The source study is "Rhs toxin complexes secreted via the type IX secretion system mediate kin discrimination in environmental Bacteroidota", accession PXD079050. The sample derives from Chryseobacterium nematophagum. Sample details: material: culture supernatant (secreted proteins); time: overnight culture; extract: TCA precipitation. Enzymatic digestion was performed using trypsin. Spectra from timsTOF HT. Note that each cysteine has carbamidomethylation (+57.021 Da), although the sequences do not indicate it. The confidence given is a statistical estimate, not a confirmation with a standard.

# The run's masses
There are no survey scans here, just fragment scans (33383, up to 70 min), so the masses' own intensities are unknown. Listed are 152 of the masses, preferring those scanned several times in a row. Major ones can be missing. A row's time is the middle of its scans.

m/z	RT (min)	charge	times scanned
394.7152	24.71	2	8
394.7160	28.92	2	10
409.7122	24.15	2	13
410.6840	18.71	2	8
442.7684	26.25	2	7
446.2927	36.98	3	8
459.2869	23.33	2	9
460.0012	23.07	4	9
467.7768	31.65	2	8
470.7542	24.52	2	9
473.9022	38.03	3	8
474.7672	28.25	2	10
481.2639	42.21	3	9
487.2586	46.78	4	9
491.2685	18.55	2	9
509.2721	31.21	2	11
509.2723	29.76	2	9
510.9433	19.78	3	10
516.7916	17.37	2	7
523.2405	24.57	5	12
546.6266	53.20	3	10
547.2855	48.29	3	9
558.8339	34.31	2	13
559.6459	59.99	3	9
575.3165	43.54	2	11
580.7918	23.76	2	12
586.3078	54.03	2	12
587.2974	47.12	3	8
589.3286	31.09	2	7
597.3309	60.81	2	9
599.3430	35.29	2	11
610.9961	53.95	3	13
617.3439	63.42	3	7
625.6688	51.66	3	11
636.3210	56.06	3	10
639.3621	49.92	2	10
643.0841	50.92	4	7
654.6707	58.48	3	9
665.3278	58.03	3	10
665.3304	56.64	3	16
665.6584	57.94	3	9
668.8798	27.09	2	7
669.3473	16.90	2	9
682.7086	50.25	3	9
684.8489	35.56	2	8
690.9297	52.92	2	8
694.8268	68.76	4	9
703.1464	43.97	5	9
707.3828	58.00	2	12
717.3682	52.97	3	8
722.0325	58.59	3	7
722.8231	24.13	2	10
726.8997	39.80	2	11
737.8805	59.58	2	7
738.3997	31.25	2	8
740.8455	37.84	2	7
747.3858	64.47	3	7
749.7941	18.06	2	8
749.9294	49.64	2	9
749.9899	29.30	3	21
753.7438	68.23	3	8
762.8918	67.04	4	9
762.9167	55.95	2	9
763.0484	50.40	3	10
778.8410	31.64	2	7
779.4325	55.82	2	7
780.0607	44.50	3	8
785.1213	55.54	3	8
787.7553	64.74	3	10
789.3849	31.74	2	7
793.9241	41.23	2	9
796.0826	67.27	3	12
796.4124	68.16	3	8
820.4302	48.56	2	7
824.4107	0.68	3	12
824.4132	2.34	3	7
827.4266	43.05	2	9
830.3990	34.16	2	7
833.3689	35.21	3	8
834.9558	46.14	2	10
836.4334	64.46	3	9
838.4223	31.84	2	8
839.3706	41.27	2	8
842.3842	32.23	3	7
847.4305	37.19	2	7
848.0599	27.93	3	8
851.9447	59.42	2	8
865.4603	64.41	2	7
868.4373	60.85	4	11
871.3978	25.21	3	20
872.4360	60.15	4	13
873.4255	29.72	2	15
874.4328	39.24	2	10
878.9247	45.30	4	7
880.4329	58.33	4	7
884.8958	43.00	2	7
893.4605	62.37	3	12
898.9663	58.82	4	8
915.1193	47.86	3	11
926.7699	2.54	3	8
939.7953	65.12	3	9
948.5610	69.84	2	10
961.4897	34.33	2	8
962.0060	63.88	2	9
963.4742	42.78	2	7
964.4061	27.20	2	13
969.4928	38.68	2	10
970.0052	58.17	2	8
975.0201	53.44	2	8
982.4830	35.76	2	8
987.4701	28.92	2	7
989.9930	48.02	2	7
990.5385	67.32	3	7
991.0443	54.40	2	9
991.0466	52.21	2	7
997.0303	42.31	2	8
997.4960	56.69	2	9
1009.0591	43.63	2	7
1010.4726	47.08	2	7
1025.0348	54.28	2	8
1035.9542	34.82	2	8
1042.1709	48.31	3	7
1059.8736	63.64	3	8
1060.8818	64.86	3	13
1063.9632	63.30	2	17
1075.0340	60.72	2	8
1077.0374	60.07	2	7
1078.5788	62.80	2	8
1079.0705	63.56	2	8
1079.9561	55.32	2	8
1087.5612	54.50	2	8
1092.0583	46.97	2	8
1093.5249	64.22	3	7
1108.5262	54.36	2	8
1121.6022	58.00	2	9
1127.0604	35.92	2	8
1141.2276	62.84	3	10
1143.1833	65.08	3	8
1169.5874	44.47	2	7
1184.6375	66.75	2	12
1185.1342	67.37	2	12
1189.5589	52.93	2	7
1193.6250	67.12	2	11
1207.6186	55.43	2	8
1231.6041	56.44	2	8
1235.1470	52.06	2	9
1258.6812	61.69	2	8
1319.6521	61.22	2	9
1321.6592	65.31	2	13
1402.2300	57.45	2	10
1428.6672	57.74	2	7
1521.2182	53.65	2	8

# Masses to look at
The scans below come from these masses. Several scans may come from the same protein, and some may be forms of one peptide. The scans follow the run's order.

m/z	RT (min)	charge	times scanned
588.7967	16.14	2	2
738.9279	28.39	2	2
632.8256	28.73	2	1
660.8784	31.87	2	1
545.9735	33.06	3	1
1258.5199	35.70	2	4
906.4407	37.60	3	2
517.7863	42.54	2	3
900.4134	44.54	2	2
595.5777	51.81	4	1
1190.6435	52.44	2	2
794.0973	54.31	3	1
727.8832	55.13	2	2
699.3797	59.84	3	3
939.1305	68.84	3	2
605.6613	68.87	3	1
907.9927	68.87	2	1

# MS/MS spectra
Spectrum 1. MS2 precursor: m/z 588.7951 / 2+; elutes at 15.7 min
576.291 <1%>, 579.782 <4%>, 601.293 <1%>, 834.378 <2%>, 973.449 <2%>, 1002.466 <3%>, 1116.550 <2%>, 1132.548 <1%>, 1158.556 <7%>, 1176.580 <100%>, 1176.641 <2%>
Plausible peptides:
  SVREEYTHR	90%
From: Pyridoxal phosphate-dependent aminotransferase (D1632_16135, A0A3M7L917)
Peak labels: 576.291: y4 | 579.782: precursor-H2O 2+ | 601.293: b5 | 834.378: y6 | 973.449: y7-NH3 | 1002.466: b8 | 1176.580: precursor

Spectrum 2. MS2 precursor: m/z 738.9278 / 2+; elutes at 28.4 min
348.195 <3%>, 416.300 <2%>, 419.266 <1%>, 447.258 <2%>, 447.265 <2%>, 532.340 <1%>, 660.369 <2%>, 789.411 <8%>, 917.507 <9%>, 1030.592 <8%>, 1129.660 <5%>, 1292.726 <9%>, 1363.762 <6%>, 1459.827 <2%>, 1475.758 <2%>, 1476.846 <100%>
Plausible peptides:
  IAYVLKEEDLKR	99%
From: Pyridoxal phosphate-dependent aminotransferase (D1632_16135, A0A3M7L917)
Peak labels: 348.195: b3 | 416.300: y3 | 419.266: a4 | 447.258: b4 | 660.369: y5 | 789.411: y6 | 917.507: y7 | 1030.592: y8 | 1129.660: y9 | 1292.726: y10 | 1363.762: y11 | 1476.846: precursor

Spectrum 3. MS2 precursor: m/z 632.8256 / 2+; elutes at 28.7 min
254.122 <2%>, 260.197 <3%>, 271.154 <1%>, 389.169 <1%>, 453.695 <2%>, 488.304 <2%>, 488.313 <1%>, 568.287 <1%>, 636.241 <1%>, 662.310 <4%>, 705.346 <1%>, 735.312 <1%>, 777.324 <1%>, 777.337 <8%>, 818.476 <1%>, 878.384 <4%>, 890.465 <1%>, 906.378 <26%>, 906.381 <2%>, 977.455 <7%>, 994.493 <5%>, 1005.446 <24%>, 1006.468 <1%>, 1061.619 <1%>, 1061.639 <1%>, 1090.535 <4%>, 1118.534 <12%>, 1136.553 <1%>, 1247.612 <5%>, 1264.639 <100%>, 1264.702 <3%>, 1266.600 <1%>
Plausible peptides:
  NRPYMDEVLK	99%
From: RHS repeat-associated core domain-containing protein (D1632_12645, A0A3M7L6U1)
Peak labels: 254.122: b2-NH3 | 260.197: y2 | 271.154: b2 | 389.169: b6 2+ | 453.695: b7 2+ | 488.304: y4 | 662.310: b5 | 777.337: b6 | 878.384: a7 | 906.378: b7 | 977.455: y8-NH3 | 994.493: y8 | 1005.446: b8 | 1090.535: a9 | 1118.534: b9 | 1264.639: precursor

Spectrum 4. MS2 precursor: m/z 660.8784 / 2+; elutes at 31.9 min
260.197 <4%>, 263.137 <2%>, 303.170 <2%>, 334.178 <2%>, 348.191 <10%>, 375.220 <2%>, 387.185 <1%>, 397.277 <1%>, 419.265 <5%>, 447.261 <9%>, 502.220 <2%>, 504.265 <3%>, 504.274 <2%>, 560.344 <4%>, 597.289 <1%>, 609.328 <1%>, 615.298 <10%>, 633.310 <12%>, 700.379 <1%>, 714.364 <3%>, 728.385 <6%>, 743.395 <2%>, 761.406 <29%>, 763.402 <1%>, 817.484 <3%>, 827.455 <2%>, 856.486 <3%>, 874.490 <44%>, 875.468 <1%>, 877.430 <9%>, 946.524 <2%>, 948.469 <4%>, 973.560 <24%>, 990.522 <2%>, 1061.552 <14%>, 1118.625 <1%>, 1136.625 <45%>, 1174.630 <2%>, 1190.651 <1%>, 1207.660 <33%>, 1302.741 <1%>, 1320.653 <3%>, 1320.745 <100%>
Relative to scan 2, the neutral mass is about 156.10 Da lighter. Recurring here: that scan's b3 and b4. Shifted by that mass: that scan's y3 to 260.197 (y2 here), y5 to 504.265 (y4 here), y6 to 633.310 (y5 here), y7 to 761.406 (y6 here), y8 to 874.490 (y7 here).
Plausible peptides:
  IAYVLKEEDLK	99%
From: Pyridoxal phosphate-dependent aminotransferase (D1632_16135, A0A3M7L917)
Peak labels: 260.197: y2 | 263.137: int YV | 334.178: int AYV | 348.191: b3 | 375.220: y3 | 387.185: int KEE | 419.265: a4 | 447.261: b4 | 504.265: y4 | 560.344: b5 | 615.298: y5-H2O | 633.310: y5 | 743.395: y6-H2O | 761.406: y6 | 817.484: b7 | 856.486: y7-H2O | 874.490: y7 | 946.524: b8 | 973.560: y8 | 1061.552: b9 | 1136.625: y9 | 1174.630: b10 | 1207.660: y10 | 1320.745: precursor

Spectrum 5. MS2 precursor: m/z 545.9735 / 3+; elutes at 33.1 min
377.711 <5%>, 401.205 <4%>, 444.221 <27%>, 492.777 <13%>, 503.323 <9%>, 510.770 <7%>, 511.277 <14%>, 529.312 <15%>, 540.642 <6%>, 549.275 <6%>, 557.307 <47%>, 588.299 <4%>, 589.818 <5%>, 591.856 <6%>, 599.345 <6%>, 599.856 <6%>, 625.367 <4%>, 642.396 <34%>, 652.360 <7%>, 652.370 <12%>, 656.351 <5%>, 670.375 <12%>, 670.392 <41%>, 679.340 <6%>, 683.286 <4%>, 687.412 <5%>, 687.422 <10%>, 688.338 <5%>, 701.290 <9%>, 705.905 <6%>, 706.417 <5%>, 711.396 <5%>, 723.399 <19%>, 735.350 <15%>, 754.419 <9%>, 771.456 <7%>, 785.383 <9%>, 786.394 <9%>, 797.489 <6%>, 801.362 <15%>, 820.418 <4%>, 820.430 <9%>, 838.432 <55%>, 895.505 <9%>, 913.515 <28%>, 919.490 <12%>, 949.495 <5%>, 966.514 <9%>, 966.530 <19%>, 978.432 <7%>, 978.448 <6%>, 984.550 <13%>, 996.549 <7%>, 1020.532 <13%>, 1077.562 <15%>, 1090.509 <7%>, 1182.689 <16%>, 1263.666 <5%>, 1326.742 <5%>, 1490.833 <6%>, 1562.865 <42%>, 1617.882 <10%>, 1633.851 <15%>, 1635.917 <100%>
Plausible peptides:
  RSAELLKDALTQYK	99%
From: Pyridoxal phosphate-dependent aminotransferase (D1632_16135, A0A3M7L917)
Peak labels: 401.205: int SAEL | 444.221: b4 | 492.777: b9 2+ | 529.312: a5 | 557.307: b5 | 642.396: a6 | 652.370: y5 | 670.392: b6 | 723.399: y6 | 820.418: y7-H2O | 838.432: y7 | 895.505: b8-H2O | 913.515: b8 | 949.495: y8-NH3 | 966.530: y8 | 984.550: b9 | 1326.742: b12 | 1635.917: precursor

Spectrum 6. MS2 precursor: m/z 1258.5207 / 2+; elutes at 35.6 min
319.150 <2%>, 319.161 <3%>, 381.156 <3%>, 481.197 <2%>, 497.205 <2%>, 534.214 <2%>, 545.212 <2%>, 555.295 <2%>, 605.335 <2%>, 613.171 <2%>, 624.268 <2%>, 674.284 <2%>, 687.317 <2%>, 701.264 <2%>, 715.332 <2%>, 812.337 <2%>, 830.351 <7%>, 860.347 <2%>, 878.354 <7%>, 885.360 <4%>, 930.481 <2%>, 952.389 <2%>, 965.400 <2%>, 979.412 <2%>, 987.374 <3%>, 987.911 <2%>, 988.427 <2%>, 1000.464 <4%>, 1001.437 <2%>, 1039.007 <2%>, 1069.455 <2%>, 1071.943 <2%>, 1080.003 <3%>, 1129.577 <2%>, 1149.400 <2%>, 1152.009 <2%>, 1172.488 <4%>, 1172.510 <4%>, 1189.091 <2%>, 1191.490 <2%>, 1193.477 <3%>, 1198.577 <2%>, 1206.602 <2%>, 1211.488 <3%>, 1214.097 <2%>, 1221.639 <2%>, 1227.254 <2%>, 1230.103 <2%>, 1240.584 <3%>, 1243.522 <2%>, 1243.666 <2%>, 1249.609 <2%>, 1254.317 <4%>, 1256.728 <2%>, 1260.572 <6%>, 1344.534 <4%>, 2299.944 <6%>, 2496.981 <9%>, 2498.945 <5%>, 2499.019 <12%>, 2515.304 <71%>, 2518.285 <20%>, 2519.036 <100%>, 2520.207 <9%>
Plausible peptides: no confident match

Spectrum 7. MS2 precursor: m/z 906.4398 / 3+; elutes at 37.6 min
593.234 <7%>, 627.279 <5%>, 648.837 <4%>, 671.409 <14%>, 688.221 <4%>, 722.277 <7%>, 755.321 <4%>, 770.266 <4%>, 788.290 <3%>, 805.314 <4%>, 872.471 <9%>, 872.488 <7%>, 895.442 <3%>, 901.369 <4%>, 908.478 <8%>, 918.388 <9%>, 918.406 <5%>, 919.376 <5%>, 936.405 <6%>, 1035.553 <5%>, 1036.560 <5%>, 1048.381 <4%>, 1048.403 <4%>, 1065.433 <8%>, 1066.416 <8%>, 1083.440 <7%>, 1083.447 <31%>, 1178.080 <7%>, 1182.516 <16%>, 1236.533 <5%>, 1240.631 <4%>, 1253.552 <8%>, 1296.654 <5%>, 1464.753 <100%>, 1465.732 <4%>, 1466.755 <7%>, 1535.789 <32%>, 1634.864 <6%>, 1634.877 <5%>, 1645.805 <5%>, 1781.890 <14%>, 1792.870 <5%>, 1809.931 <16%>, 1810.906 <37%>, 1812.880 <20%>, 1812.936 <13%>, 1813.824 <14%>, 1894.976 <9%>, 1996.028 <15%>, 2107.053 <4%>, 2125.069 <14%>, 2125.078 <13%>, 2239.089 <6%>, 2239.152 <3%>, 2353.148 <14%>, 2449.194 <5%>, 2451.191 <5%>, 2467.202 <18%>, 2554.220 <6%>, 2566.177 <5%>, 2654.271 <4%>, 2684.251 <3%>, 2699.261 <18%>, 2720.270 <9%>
Plausible peptides:
  YSNNNETIM[Oxidation]VAPAGGFYSNPELGKK	99%
From: Pyridoxal phosphate-dependent aminotransferase (D1632_16135, A0A3M7L917)
Peak labels: 593.234: b5 | 648.837: y12 2+ | 671.409: y6 | 722.277: b6 | 805.314: b7-H2O | 872.488: y8 | 918.388: b8-H2O | 919.376: b8-NH3 | 936.405: b8 | 1035.553: y9 | 1036.560: y9 isotope | 1065.433: b9-H2O | 1066.416: b9-NH3 | 1083.440: b9 | 1182.516: b10 | 1236.533: b11-NH3 | 1253.552: b11 | 1296.654: y12 | 1464.753: y14 | 1535.789: y15 | 1634.864: y16 | 1781.890: y17 | 1894.976: y18 | 1996.028: y19 | 2107.053: y20-H2O | 2125.069: y20 | 2239.089: y21 | 2353.148: y22 | 2449.194: y23-H2O | 2467.202: y23 | 2554.220: y24

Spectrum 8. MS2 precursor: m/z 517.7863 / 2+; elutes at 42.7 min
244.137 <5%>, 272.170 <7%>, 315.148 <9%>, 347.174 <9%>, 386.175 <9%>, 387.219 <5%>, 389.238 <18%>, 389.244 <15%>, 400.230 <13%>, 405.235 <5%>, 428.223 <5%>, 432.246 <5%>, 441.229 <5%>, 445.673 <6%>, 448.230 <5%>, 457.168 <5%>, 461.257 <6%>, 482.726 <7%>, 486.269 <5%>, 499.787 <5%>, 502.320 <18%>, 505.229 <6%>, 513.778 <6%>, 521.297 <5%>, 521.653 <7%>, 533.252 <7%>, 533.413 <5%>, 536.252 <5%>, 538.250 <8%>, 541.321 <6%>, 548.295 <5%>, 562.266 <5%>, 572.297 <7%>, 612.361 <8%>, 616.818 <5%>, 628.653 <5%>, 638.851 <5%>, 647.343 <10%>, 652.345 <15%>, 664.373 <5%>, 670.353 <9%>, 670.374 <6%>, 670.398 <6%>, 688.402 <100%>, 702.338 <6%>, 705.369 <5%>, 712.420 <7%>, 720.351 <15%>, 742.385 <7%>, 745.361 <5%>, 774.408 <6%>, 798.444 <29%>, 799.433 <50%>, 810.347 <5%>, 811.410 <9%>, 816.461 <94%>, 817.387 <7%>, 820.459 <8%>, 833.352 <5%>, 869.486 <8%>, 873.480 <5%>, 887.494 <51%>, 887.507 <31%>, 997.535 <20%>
Plausible peptides:
  FAQWLLEK	99%
From: Pyridoxal phosphate-dependent aminotransferase (D1632_16135, A0A3M7L917)
Peak labels: 347.174: b3 | 389.238: y3 | 502.320: y4 | 533.252: b4 | 670.398: y5-H2O | 688.402: y5 | 742.385: b6-NH3 | 798.444: y6-H2O | 799.433: y6-NH3 | 816.461: y6 | 869.486: y7-H2O | 887.494: y7

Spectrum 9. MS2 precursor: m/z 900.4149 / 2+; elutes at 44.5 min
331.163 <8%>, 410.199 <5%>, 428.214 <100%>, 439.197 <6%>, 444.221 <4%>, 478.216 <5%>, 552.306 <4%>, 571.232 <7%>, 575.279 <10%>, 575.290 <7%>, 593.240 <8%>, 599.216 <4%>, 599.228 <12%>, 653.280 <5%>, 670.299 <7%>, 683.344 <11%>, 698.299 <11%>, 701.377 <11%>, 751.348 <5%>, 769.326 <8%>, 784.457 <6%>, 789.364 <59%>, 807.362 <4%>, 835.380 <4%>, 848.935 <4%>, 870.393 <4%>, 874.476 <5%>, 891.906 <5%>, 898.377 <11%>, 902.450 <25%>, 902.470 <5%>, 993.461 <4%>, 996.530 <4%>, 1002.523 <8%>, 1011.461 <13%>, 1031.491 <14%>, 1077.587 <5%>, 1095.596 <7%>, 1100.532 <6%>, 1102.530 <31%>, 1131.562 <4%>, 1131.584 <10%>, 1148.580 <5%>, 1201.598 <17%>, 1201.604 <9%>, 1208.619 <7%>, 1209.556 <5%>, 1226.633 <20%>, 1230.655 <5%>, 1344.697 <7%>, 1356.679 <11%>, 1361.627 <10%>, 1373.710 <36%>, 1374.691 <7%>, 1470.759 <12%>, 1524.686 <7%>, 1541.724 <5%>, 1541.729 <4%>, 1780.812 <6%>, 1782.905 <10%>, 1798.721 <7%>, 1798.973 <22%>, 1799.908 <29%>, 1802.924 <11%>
Plausible peptides:
  GAFYCVAELPVDDSEK	99%
From: Pyridoxal phosphate-dependent aminotransferase (D1632_16135, A0A3M7L917)
Peak labels: 439.197: b4 | 478.216: y4 | 571.232: a5 | 593.240: y5 | 599.228: b5 | 670.299: a6 | 698.299: b6 | 769.326: b7 | 789.364: y7 | 891.906: precursor-NH3 2+ | 898.377: b8 | 902.450: y8 | 993.461: b9-H2O | 1011.461: b9 | 1031.491: y9 | 1102.530: y10 | 1201.598: y11 | 1361.627: y12 | 1524.686: b14

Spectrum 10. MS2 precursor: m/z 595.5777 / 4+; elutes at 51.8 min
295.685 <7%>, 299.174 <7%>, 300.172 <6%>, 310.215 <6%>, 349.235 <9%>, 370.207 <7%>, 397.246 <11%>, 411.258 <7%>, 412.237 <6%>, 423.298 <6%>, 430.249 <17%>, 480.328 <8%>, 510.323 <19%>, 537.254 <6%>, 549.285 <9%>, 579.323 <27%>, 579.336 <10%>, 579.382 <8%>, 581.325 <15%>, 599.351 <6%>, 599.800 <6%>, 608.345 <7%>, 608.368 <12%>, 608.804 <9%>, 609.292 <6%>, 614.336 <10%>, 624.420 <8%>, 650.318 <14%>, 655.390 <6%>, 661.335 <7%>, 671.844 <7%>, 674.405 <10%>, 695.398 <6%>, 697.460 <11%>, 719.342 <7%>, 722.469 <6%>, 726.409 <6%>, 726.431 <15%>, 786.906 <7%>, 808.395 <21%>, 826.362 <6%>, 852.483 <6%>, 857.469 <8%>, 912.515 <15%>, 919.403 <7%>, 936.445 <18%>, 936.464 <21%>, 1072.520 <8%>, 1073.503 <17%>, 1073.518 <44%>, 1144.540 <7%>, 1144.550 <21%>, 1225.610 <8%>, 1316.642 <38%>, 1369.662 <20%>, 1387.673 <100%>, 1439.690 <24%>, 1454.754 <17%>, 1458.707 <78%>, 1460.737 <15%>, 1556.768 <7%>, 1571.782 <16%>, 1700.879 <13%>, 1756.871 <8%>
Plausible peptides:
  LSPVLLGQIAATAAHQNDGAYIR	99%
From: Pyridoxal phosphate-dependent aminotransferase (D1632_16135, A0A3M7L917)
Peak labels: 310.215: int PVL | 370.207: int GQIA | 397.246: b4 | 423.298: int PVLL | 510.323: b5 | 537.254: y9 2+ | 579.323: y5 | 650.318: y12-NH3 2+ | 808.395: y7 | 936.445: y8 | 1073.518: y9 | 1144.550: y10 | 1316.642: y12 | 1369.662: y13-H2O | 1387.673: y13 | 1458.707: y14 | 1571.782: y15 | 1756.871: y17
Probable co-eluting peptide: SELLDQWWAPKPWK (3+), giving 655.390: y5 | 726.431: y6 | 912.515: y7 | 1454.754: y11

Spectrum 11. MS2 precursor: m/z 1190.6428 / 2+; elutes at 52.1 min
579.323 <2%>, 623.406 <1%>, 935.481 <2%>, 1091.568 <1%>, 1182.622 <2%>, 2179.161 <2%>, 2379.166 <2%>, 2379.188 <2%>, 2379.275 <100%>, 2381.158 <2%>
Plausible peptides:
  LSPVLLGQIAATAAHQNDGAYIR with an M+1 precursor	60%
From: Pyridoxal phosphate-dependent aminotransferase (D1632_16135, A0A3M7L917), if the peptide is right
Peak labels: 579.323: y5 | 623.406: b6 | 935.481: y18 2+ | 2179.161: y21 | 2379.275: precursor

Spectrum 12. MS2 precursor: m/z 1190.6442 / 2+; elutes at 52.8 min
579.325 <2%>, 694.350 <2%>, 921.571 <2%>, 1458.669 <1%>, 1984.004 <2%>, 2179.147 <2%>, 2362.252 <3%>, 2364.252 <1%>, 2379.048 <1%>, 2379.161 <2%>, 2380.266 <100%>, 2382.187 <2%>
Plausible peptides:
  LSPVLLGQIAATAAHQNDGAYIR with an M+1 precursor	35%
  LSPVLLGQIAATAAHQN[Deamidated]DGAYIR	10%
  LSPVLLGQIAATAAHQ[Deamidated]NDGAYIR	10%
From: Pyridoxal phosphate-dependent aminotransferase (D1632_16135, A0A3M7L917), if the peptide is right
Peak labels for the leading candidate: 579.325: y5 | 694.350: y6 | 921.571: b9 | 2179.147: y21

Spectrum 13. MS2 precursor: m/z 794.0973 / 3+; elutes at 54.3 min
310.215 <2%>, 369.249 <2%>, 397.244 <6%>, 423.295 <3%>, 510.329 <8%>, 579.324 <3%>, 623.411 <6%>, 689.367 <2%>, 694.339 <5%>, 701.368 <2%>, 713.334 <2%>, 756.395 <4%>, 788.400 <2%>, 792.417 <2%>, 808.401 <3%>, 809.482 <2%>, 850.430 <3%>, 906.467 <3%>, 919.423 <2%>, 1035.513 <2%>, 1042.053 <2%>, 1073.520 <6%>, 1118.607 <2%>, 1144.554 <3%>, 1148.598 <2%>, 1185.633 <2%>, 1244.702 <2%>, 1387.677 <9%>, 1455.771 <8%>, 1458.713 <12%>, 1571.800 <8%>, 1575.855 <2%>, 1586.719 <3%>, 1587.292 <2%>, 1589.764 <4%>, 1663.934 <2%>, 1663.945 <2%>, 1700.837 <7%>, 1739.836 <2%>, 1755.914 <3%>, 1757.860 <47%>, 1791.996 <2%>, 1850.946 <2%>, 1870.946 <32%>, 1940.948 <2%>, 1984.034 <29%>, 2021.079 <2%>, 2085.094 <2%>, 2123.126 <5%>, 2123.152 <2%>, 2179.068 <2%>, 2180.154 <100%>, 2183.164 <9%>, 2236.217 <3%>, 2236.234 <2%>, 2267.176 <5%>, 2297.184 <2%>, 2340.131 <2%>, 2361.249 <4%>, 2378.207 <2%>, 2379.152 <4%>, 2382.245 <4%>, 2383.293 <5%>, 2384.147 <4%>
Against scan 10, this peptide measures about 0.99 Da heavier. Shared peaks include scan 10's b5, y5, y7, y9, y10, y13, y14 and y15. Shifted by that mass: scan 10's y17 to 1757.860.
Plausible peptides:
  LSPVLLGQ[Deamidated]IAATAAHQNDGAYIR	95%
From: Pyridoxal phosphate-dependent aminotransferase (D1632_16135, A0A3M7L917)
Peak labels: 310.215: int PVL | 369.249: a4 | 397.244: b4 | 423.295: int PVLL | 510.329: b5 | 579.324: y5 | 623.411: b6 | 756.395: y22 3+ | 808.401: y7 | 809.482: b8 | 919.423: y8-NH3 | 1042.053: y20 2+ | 1073.520: y9 | 1144.554: y10 | 1387.677: y13 | 1458.713: y14 | 1571.800: y15 | 1700.837: y16 | 1739.836: y17-H2O | 1757.860: y17 | 1870.946: y18 | 1984.034: y19 | 2180.154: y21 | 2267.176: y22

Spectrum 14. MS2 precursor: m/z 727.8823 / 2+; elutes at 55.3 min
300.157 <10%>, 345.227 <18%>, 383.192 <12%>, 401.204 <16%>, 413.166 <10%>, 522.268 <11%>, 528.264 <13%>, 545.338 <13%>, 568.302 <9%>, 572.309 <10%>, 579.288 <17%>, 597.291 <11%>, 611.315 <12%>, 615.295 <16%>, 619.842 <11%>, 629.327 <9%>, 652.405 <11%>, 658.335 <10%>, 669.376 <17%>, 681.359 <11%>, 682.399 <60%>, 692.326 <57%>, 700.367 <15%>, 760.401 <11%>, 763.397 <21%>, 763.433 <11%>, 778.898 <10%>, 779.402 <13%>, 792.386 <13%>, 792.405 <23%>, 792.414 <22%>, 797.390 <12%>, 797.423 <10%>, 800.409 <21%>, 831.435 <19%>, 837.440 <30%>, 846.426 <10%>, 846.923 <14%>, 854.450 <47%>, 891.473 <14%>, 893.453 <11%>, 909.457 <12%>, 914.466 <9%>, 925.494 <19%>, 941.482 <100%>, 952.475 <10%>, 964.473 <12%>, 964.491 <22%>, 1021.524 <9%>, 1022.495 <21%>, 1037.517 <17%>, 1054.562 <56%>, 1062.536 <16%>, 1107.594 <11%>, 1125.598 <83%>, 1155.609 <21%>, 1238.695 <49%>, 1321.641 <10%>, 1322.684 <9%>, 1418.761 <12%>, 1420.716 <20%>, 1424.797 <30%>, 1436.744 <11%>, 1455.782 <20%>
Plausible peptides:
  DALTQYKLEFNL	90%
From: Pyridoxal phosphate-dependent aminotransferase (D1632_16135, A0A3M7L917)
Peak labels: 300.157: b3 | 383.192: b4-H2O | 401.204: b4 | 692.326: b6 | 763.433: y6 | 1054.562: y8 | 1062.536: b9 | 1155.609: y9 | 1322.684: y11-NH3

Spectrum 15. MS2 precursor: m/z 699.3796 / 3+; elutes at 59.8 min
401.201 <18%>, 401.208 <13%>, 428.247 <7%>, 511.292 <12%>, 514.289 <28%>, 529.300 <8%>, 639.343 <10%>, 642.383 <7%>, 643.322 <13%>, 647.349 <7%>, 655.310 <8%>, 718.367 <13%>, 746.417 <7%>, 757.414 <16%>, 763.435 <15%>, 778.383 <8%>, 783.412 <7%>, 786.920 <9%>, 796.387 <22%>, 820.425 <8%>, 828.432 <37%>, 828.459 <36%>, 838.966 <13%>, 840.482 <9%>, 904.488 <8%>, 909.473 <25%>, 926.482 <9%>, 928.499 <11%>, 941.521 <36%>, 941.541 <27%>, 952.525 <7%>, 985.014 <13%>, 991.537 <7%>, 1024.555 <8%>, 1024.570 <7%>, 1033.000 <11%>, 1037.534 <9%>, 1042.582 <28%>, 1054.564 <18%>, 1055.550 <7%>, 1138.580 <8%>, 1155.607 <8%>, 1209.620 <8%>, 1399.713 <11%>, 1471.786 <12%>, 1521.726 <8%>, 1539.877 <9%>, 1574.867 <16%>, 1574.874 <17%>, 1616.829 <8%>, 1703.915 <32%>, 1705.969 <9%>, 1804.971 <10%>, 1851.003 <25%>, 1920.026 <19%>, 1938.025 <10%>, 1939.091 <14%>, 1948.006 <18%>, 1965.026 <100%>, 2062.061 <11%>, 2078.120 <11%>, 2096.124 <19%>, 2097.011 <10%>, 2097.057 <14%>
Compared with scan 14, this peptide measures about 641.37 Da heavier. Recurring here: scan 14's y6, y8 and y9. Shifted by that mass: scan 14's b3 to 941.521 (b9 here), b4 to 1042.582 (b10 here), b9 to 1703.915 (b15 here).
Plausible peptides:
  SAELLKDALTQYKLEFNL	99%
From: Pyridoxal phosphate-dependent aminotransferase (D1632_16135, A0A3M7L917)
Peak labels: 401.201: b4 | 428.247: int LKDA | 514.289: b5 | 642.383: b6 | 746.417: y6-NH3 | 757.414: b7 | 763.435: y6 | 783.412: y13-NH3 2+ | 828.459: b8 | 909.473: y7-NH3 | 926.482: y7 | 941.521: b9 | 1024.570: b10-H2O | 1037.534: y8-NH3 | 1042.582: b10 | 1054.564: y8 | 1138.580: y9-NH3 | 1155.607: y9 | 1574.874: b14 | 1703.915: b15 | 1851.003: b16 | 1920.026: y16-H2O | 1938.025: y16 | 1948.006: b17-NH3 | 1965.026: b17 | 2096.124: precursor

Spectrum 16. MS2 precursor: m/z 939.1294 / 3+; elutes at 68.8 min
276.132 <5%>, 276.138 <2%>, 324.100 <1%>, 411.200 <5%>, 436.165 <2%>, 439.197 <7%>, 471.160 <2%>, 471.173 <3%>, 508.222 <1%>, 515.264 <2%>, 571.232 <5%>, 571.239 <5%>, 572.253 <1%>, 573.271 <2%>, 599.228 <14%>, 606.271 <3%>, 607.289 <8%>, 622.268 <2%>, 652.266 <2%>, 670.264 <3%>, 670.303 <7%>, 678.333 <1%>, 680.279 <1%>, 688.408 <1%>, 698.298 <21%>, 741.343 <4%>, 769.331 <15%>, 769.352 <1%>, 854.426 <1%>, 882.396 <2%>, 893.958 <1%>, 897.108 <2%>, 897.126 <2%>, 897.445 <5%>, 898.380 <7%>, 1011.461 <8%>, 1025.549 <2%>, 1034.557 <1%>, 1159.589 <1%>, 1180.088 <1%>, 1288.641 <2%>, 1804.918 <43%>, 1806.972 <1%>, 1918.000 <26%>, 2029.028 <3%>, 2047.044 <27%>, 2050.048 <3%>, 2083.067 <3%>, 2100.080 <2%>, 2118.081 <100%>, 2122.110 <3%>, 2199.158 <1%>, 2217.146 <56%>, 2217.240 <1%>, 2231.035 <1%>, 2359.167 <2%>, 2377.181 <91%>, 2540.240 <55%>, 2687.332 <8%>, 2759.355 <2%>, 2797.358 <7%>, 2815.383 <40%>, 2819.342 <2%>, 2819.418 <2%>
Compared with scan 9, this peptide measures about 1015.55 Da heavier. The peaks in common include scan 9's b4, b5, b6, b7, b8 and b9. Moved by the same mass: scan 9's b14 to 2540.240 (b22 here), y7 to 1804.918 (y15 here), y8 to 1918.000 (y16 here), y9 to 2047.044 (y17 here), y10 to 2118.081 (y18 here).
Plausible peptides:
  GAFYCVAELPVDDSEKFAQWLLEK	99%
From: Pyridoxal phosphate-dependent aminotransferase (D1632_16135, A0A3M7L917)
Peak labels: 276.132: b3 | 324.100: int YC | 439.197: b4 | 471.173: int FYC | 571.232: a5 | 599.228: b5 | 670.303: a6 | 680.279: b6-H2O | 688.408: y5 | 698.298: b6 | 741.343: a7 | 769.331: b7 | 854.426: y14 2+ | 882.396: b16-H2O 2+ | 893.958: y15-H2O 2+ | 898.380: b8 | 1011.461: b9 | 1034.557: y8 | 1180.088: y20-H2O 2+ | 1804.918: y15 | 1918.000: y16 | 2029.028: y17-H2O | 2047.044: y17 | 2100.080: y18-H2O | 2118.081: y18 | 2199.158: y19-H2O | 2217.146: y19 | 2359.167: y20-H2O | 2377.181: y20 | 2540.240: b22 | 2687.332: y22 | 2815.383: precursor

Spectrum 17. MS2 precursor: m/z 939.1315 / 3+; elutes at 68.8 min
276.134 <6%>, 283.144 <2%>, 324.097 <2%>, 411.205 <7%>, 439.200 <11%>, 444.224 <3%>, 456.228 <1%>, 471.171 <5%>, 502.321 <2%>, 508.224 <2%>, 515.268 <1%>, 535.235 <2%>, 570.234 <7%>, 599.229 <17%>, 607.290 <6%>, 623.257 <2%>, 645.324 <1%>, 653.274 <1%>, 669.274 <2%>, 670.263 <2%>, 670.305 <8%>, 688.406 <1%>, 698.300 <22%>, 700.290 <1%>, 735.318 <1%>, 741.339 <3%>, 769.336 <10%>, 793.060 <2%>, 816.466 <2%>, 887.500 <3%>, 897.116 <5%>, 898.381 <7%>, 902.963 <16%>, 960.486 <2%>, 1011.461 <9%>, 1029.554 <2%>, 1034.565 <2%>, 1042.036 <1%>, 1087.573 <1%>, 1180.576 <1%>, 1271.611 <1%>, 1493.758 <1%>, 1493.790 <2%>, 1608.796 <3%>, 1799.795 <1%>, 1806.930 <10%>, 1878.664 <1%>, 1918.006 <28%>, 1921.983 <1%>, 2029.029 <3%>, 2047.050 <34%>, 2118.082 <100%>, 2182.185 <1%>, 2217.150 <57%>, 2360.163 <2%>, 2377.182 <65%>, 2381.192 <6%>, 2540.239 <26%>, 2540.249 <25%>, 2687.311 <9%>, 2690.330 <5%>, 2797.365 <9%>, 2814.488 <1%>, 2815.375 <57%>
Same precursor as scan 16 and at about the same time. The peaks in common include scan 16's y5, y8, y16, y17, y18, y19, y20 and y22.
Plausible peptides:
  GAFYCVAELPVDDSEKFAQWLLEK	99%
From: Pyridoxal phosphate-dependent aminotransferase (D1632_16135, A0A3M7L917)
Peak labels: 276.134: b3 | 411.205: a4 | 439.200: b4 | 471.171: int FYC | 502.321: y4 | 599.229: b5 | 670.305: a6 | 688.406: y5 | 698.300: b6 | 741.339: a7 | 769.336: b7 | 816.466: y6 | 887.500: y7 | 898.381: b8 | 902.963: y15 2+ | 1011.461: b9 | 1034.565: y8 | 1180.576: y20-NH3 2+ | 1493.758: y12 | 1608.796: y13 | 1918.006: y16 | 2029.029: y17-H2O | 2047.050: y17 | 2118.082: y18 | 2217.150: y19 | 2360.163: y20-NH3 | 2377.182: y20 | 2540.239: b22 | 2687.311: y22 | 2815.375: precursor

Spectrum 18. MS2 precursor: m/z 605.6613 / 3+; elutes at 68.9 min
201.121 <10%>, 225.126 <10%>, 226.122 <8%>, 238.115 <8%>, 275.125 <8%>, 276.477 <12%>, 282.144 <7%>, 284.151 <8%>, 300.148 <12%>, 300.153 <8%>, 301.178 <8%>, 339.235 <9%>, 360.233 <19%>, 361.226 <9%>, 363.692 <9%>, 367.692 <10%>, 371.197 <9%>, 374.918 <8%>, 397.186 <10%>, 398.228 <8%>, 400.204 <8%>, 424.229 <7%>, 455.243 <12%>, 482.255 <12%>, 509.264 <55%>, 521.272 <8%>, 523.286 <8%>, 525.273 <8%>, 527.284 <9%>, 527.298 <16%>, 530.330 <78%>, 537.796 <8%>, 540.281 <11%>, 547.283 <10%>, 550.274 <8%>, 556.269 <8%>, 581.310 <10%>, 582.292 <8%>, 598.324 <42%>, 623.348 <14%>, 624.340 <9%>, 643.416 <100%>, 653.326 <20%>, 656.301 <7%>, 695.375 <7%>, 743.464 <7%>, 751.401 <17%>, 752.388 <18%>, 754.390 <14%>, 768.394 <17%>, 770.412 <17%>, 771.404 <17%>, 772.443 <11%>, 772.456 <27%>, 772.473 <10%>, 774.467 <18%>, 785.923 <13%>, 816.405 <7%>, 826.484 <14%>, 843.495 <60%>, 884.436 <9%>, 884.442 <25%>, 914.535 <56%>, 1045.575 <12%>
Plausible peptides:
  EVANIAATMAAELGLNVK	99%
From: Ribonuclease Y (rny, A0A3M7TES2)
Peak labels: 201.121: a2 | 282.144: b3-H2O | 300.153: b3 | 371.197: int AELG | 509.264: b5-H2O | 523.286: y10 2+ | 527.284: b5 | 530.330: y5 | 598.324: b6 | 643.416: y6 | 752.388: b8-H2O | 770.412: b8 | 772.456: y7 | 843.495: y8 | 914.535: y9 | 1045.575: y10

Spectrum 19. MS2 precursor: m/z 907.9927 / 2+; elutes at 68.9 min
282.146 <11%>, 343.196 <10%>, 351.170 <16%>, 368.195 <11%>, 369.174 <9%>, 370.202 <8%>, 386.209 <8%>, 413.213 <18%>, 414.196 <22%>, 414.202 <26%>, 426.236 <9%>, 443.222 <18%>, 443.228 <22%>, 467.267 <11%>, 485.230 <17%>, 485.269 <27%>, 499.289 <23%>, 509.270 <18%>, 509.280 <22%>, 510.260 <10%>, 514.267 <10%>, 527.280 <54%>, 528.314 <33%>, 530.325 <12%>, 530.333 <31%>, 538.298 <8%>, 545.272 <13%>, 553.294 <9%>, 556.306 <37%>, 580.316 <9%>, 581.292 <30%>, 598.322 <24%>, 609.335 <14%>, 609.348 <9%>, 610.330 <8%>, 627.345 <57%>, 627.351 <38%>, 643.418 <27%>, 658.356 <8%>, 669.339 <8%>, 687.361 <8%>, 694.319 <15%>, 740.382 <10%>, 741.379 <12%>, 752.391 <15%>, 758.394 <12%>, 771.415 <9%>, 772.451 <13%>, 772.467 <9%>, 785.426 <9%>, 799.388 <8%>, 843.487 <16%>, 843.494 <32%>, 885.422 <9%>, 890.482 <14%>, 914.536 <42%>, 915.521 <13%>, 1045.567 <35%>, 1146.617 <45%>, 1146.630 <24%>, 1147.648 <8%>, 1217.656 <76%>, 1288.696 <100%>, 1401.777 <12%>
Same neutral mass as scan 18, in a different charge state and at about the same time. The peaks in common include scan 18's b5, b6, y5, y6, y7, y8, y9 and y10.
Plausible peptides:
  EVANIAATMAAELGLNVK	99%
From: Ribonuclease Y (rny, A0A3M7TES2)
Peak labels: 282.146: b3-H2O | 343.196: y3-NH3 | 414.196: b4 | 499.289: a5 | 509.270: b5-H2O | 510.260: b5-NH3 | 527.280: b5 | 530.333: y5 | 580.316: b6-H2O | 581.292: b6-NH3 | 598.322: b6 | 609.335: y12 2+ | 643.418: y6 | 752.391: b8-H2O | 772.451: y7 | 785.426: y16-NH3 2+ | 843.494: y8 | 914.536: y9 | 1045.567: y10 | 1146.617: y11 | 1217.656: y12 | 1288.696: y13 | 1401.777: y14

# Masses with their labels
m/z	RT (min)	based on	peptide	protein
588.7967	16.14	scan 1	SVREEYTHR	Pyridoxal phosphate-dependent aminotransferase (A0A3M7L917)
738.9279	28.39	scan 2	IAYVLKEEDLKR	Pyridoxal phosphate-dependent aminotransferase (A0A3M7L917)
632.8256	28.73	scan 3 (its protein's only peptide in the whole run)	NRPYMDEVLK	RHS repeat-associated core domain-containing protein (A0A3M7L6U1) (rests on one peptide)
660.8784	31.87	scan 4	IAYVLKEEDLK	Pyridoxal phosphate-dependent aminotransferase (A0A3M7L917)
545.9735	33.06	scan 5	RSAELLKDALTQYK	Pyridoxal phosphate-dependent aminotransferase (A0A3M7L917)
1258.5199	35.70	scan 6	unknown	-
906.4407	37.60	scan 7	YSNNNETIM[Oxidation]VAPAGGFYSNPELGKK	Pyridoxal phosphate-dependent aminotransferase (A0A3M7L917)
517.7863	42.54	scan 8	FAQWLLEK	Pyridoxal phosphate-dependent aminotransferase (A0A3M7L917)
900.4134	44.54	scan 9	GAFYCVAELPVDDSEK	Pyridoxal phosphate-dependent aminotransferase (A0A3M7L917)
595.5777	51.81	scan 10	LSPVLLGQIAATAAHQNDGAYIR	Pyridoxal phosphate-dependent aminotransferase (A0A3M7L917)
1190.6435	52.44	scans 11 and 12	LSPVLLGQIAATAAHQNDGAYIR with an M+1 precursor (uncertain)	Pyridoxal phosphate-dependent aminotransferase (A0A3M7L917), if the peptide is right
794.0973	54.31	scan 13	LSPVLLGQ[Deamidated]IAATAAHQNDGAYIR	Pyridoxal phosphate-dependent aminotransferase (A0A3M7L917)
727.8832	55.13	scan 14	DALTQYKLEFNL	Pyridoxal phosphate-dependent aminotransferase (A0A3M7L917)
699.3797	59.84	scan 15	SAELLKDALTQYKLEFNL	Pyridoxal phosphate-dependent aminotransferase (A0A3M7L917)
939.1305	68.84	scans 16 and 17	GAFYCVAELPVDDSEKFAQWLLEK	Pyridoxal phosphate-dependent aminotransferase (A0A3M7L917)
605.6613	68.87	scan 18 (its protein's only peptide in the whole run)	EVANIAATMAAELGLNVK	rny (rests on one peptide)
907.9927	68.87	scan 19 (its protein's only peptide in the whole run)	EVANIAATMAAELGLNVK	rny (rests on one peptide)

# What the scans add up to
- Scans 1, 2, 4, 5, 7, 8, 9, 10, 13, 14, 15, 16 and 17: 11 peptides of Pyridoxal phosphate-dependent aminotransferase (D1632_16135, A0A3M7L917). These scans cover residues 268-299, 320-368 and 372-401 of its 401 residues. Scans 11 and 12 may belong here too.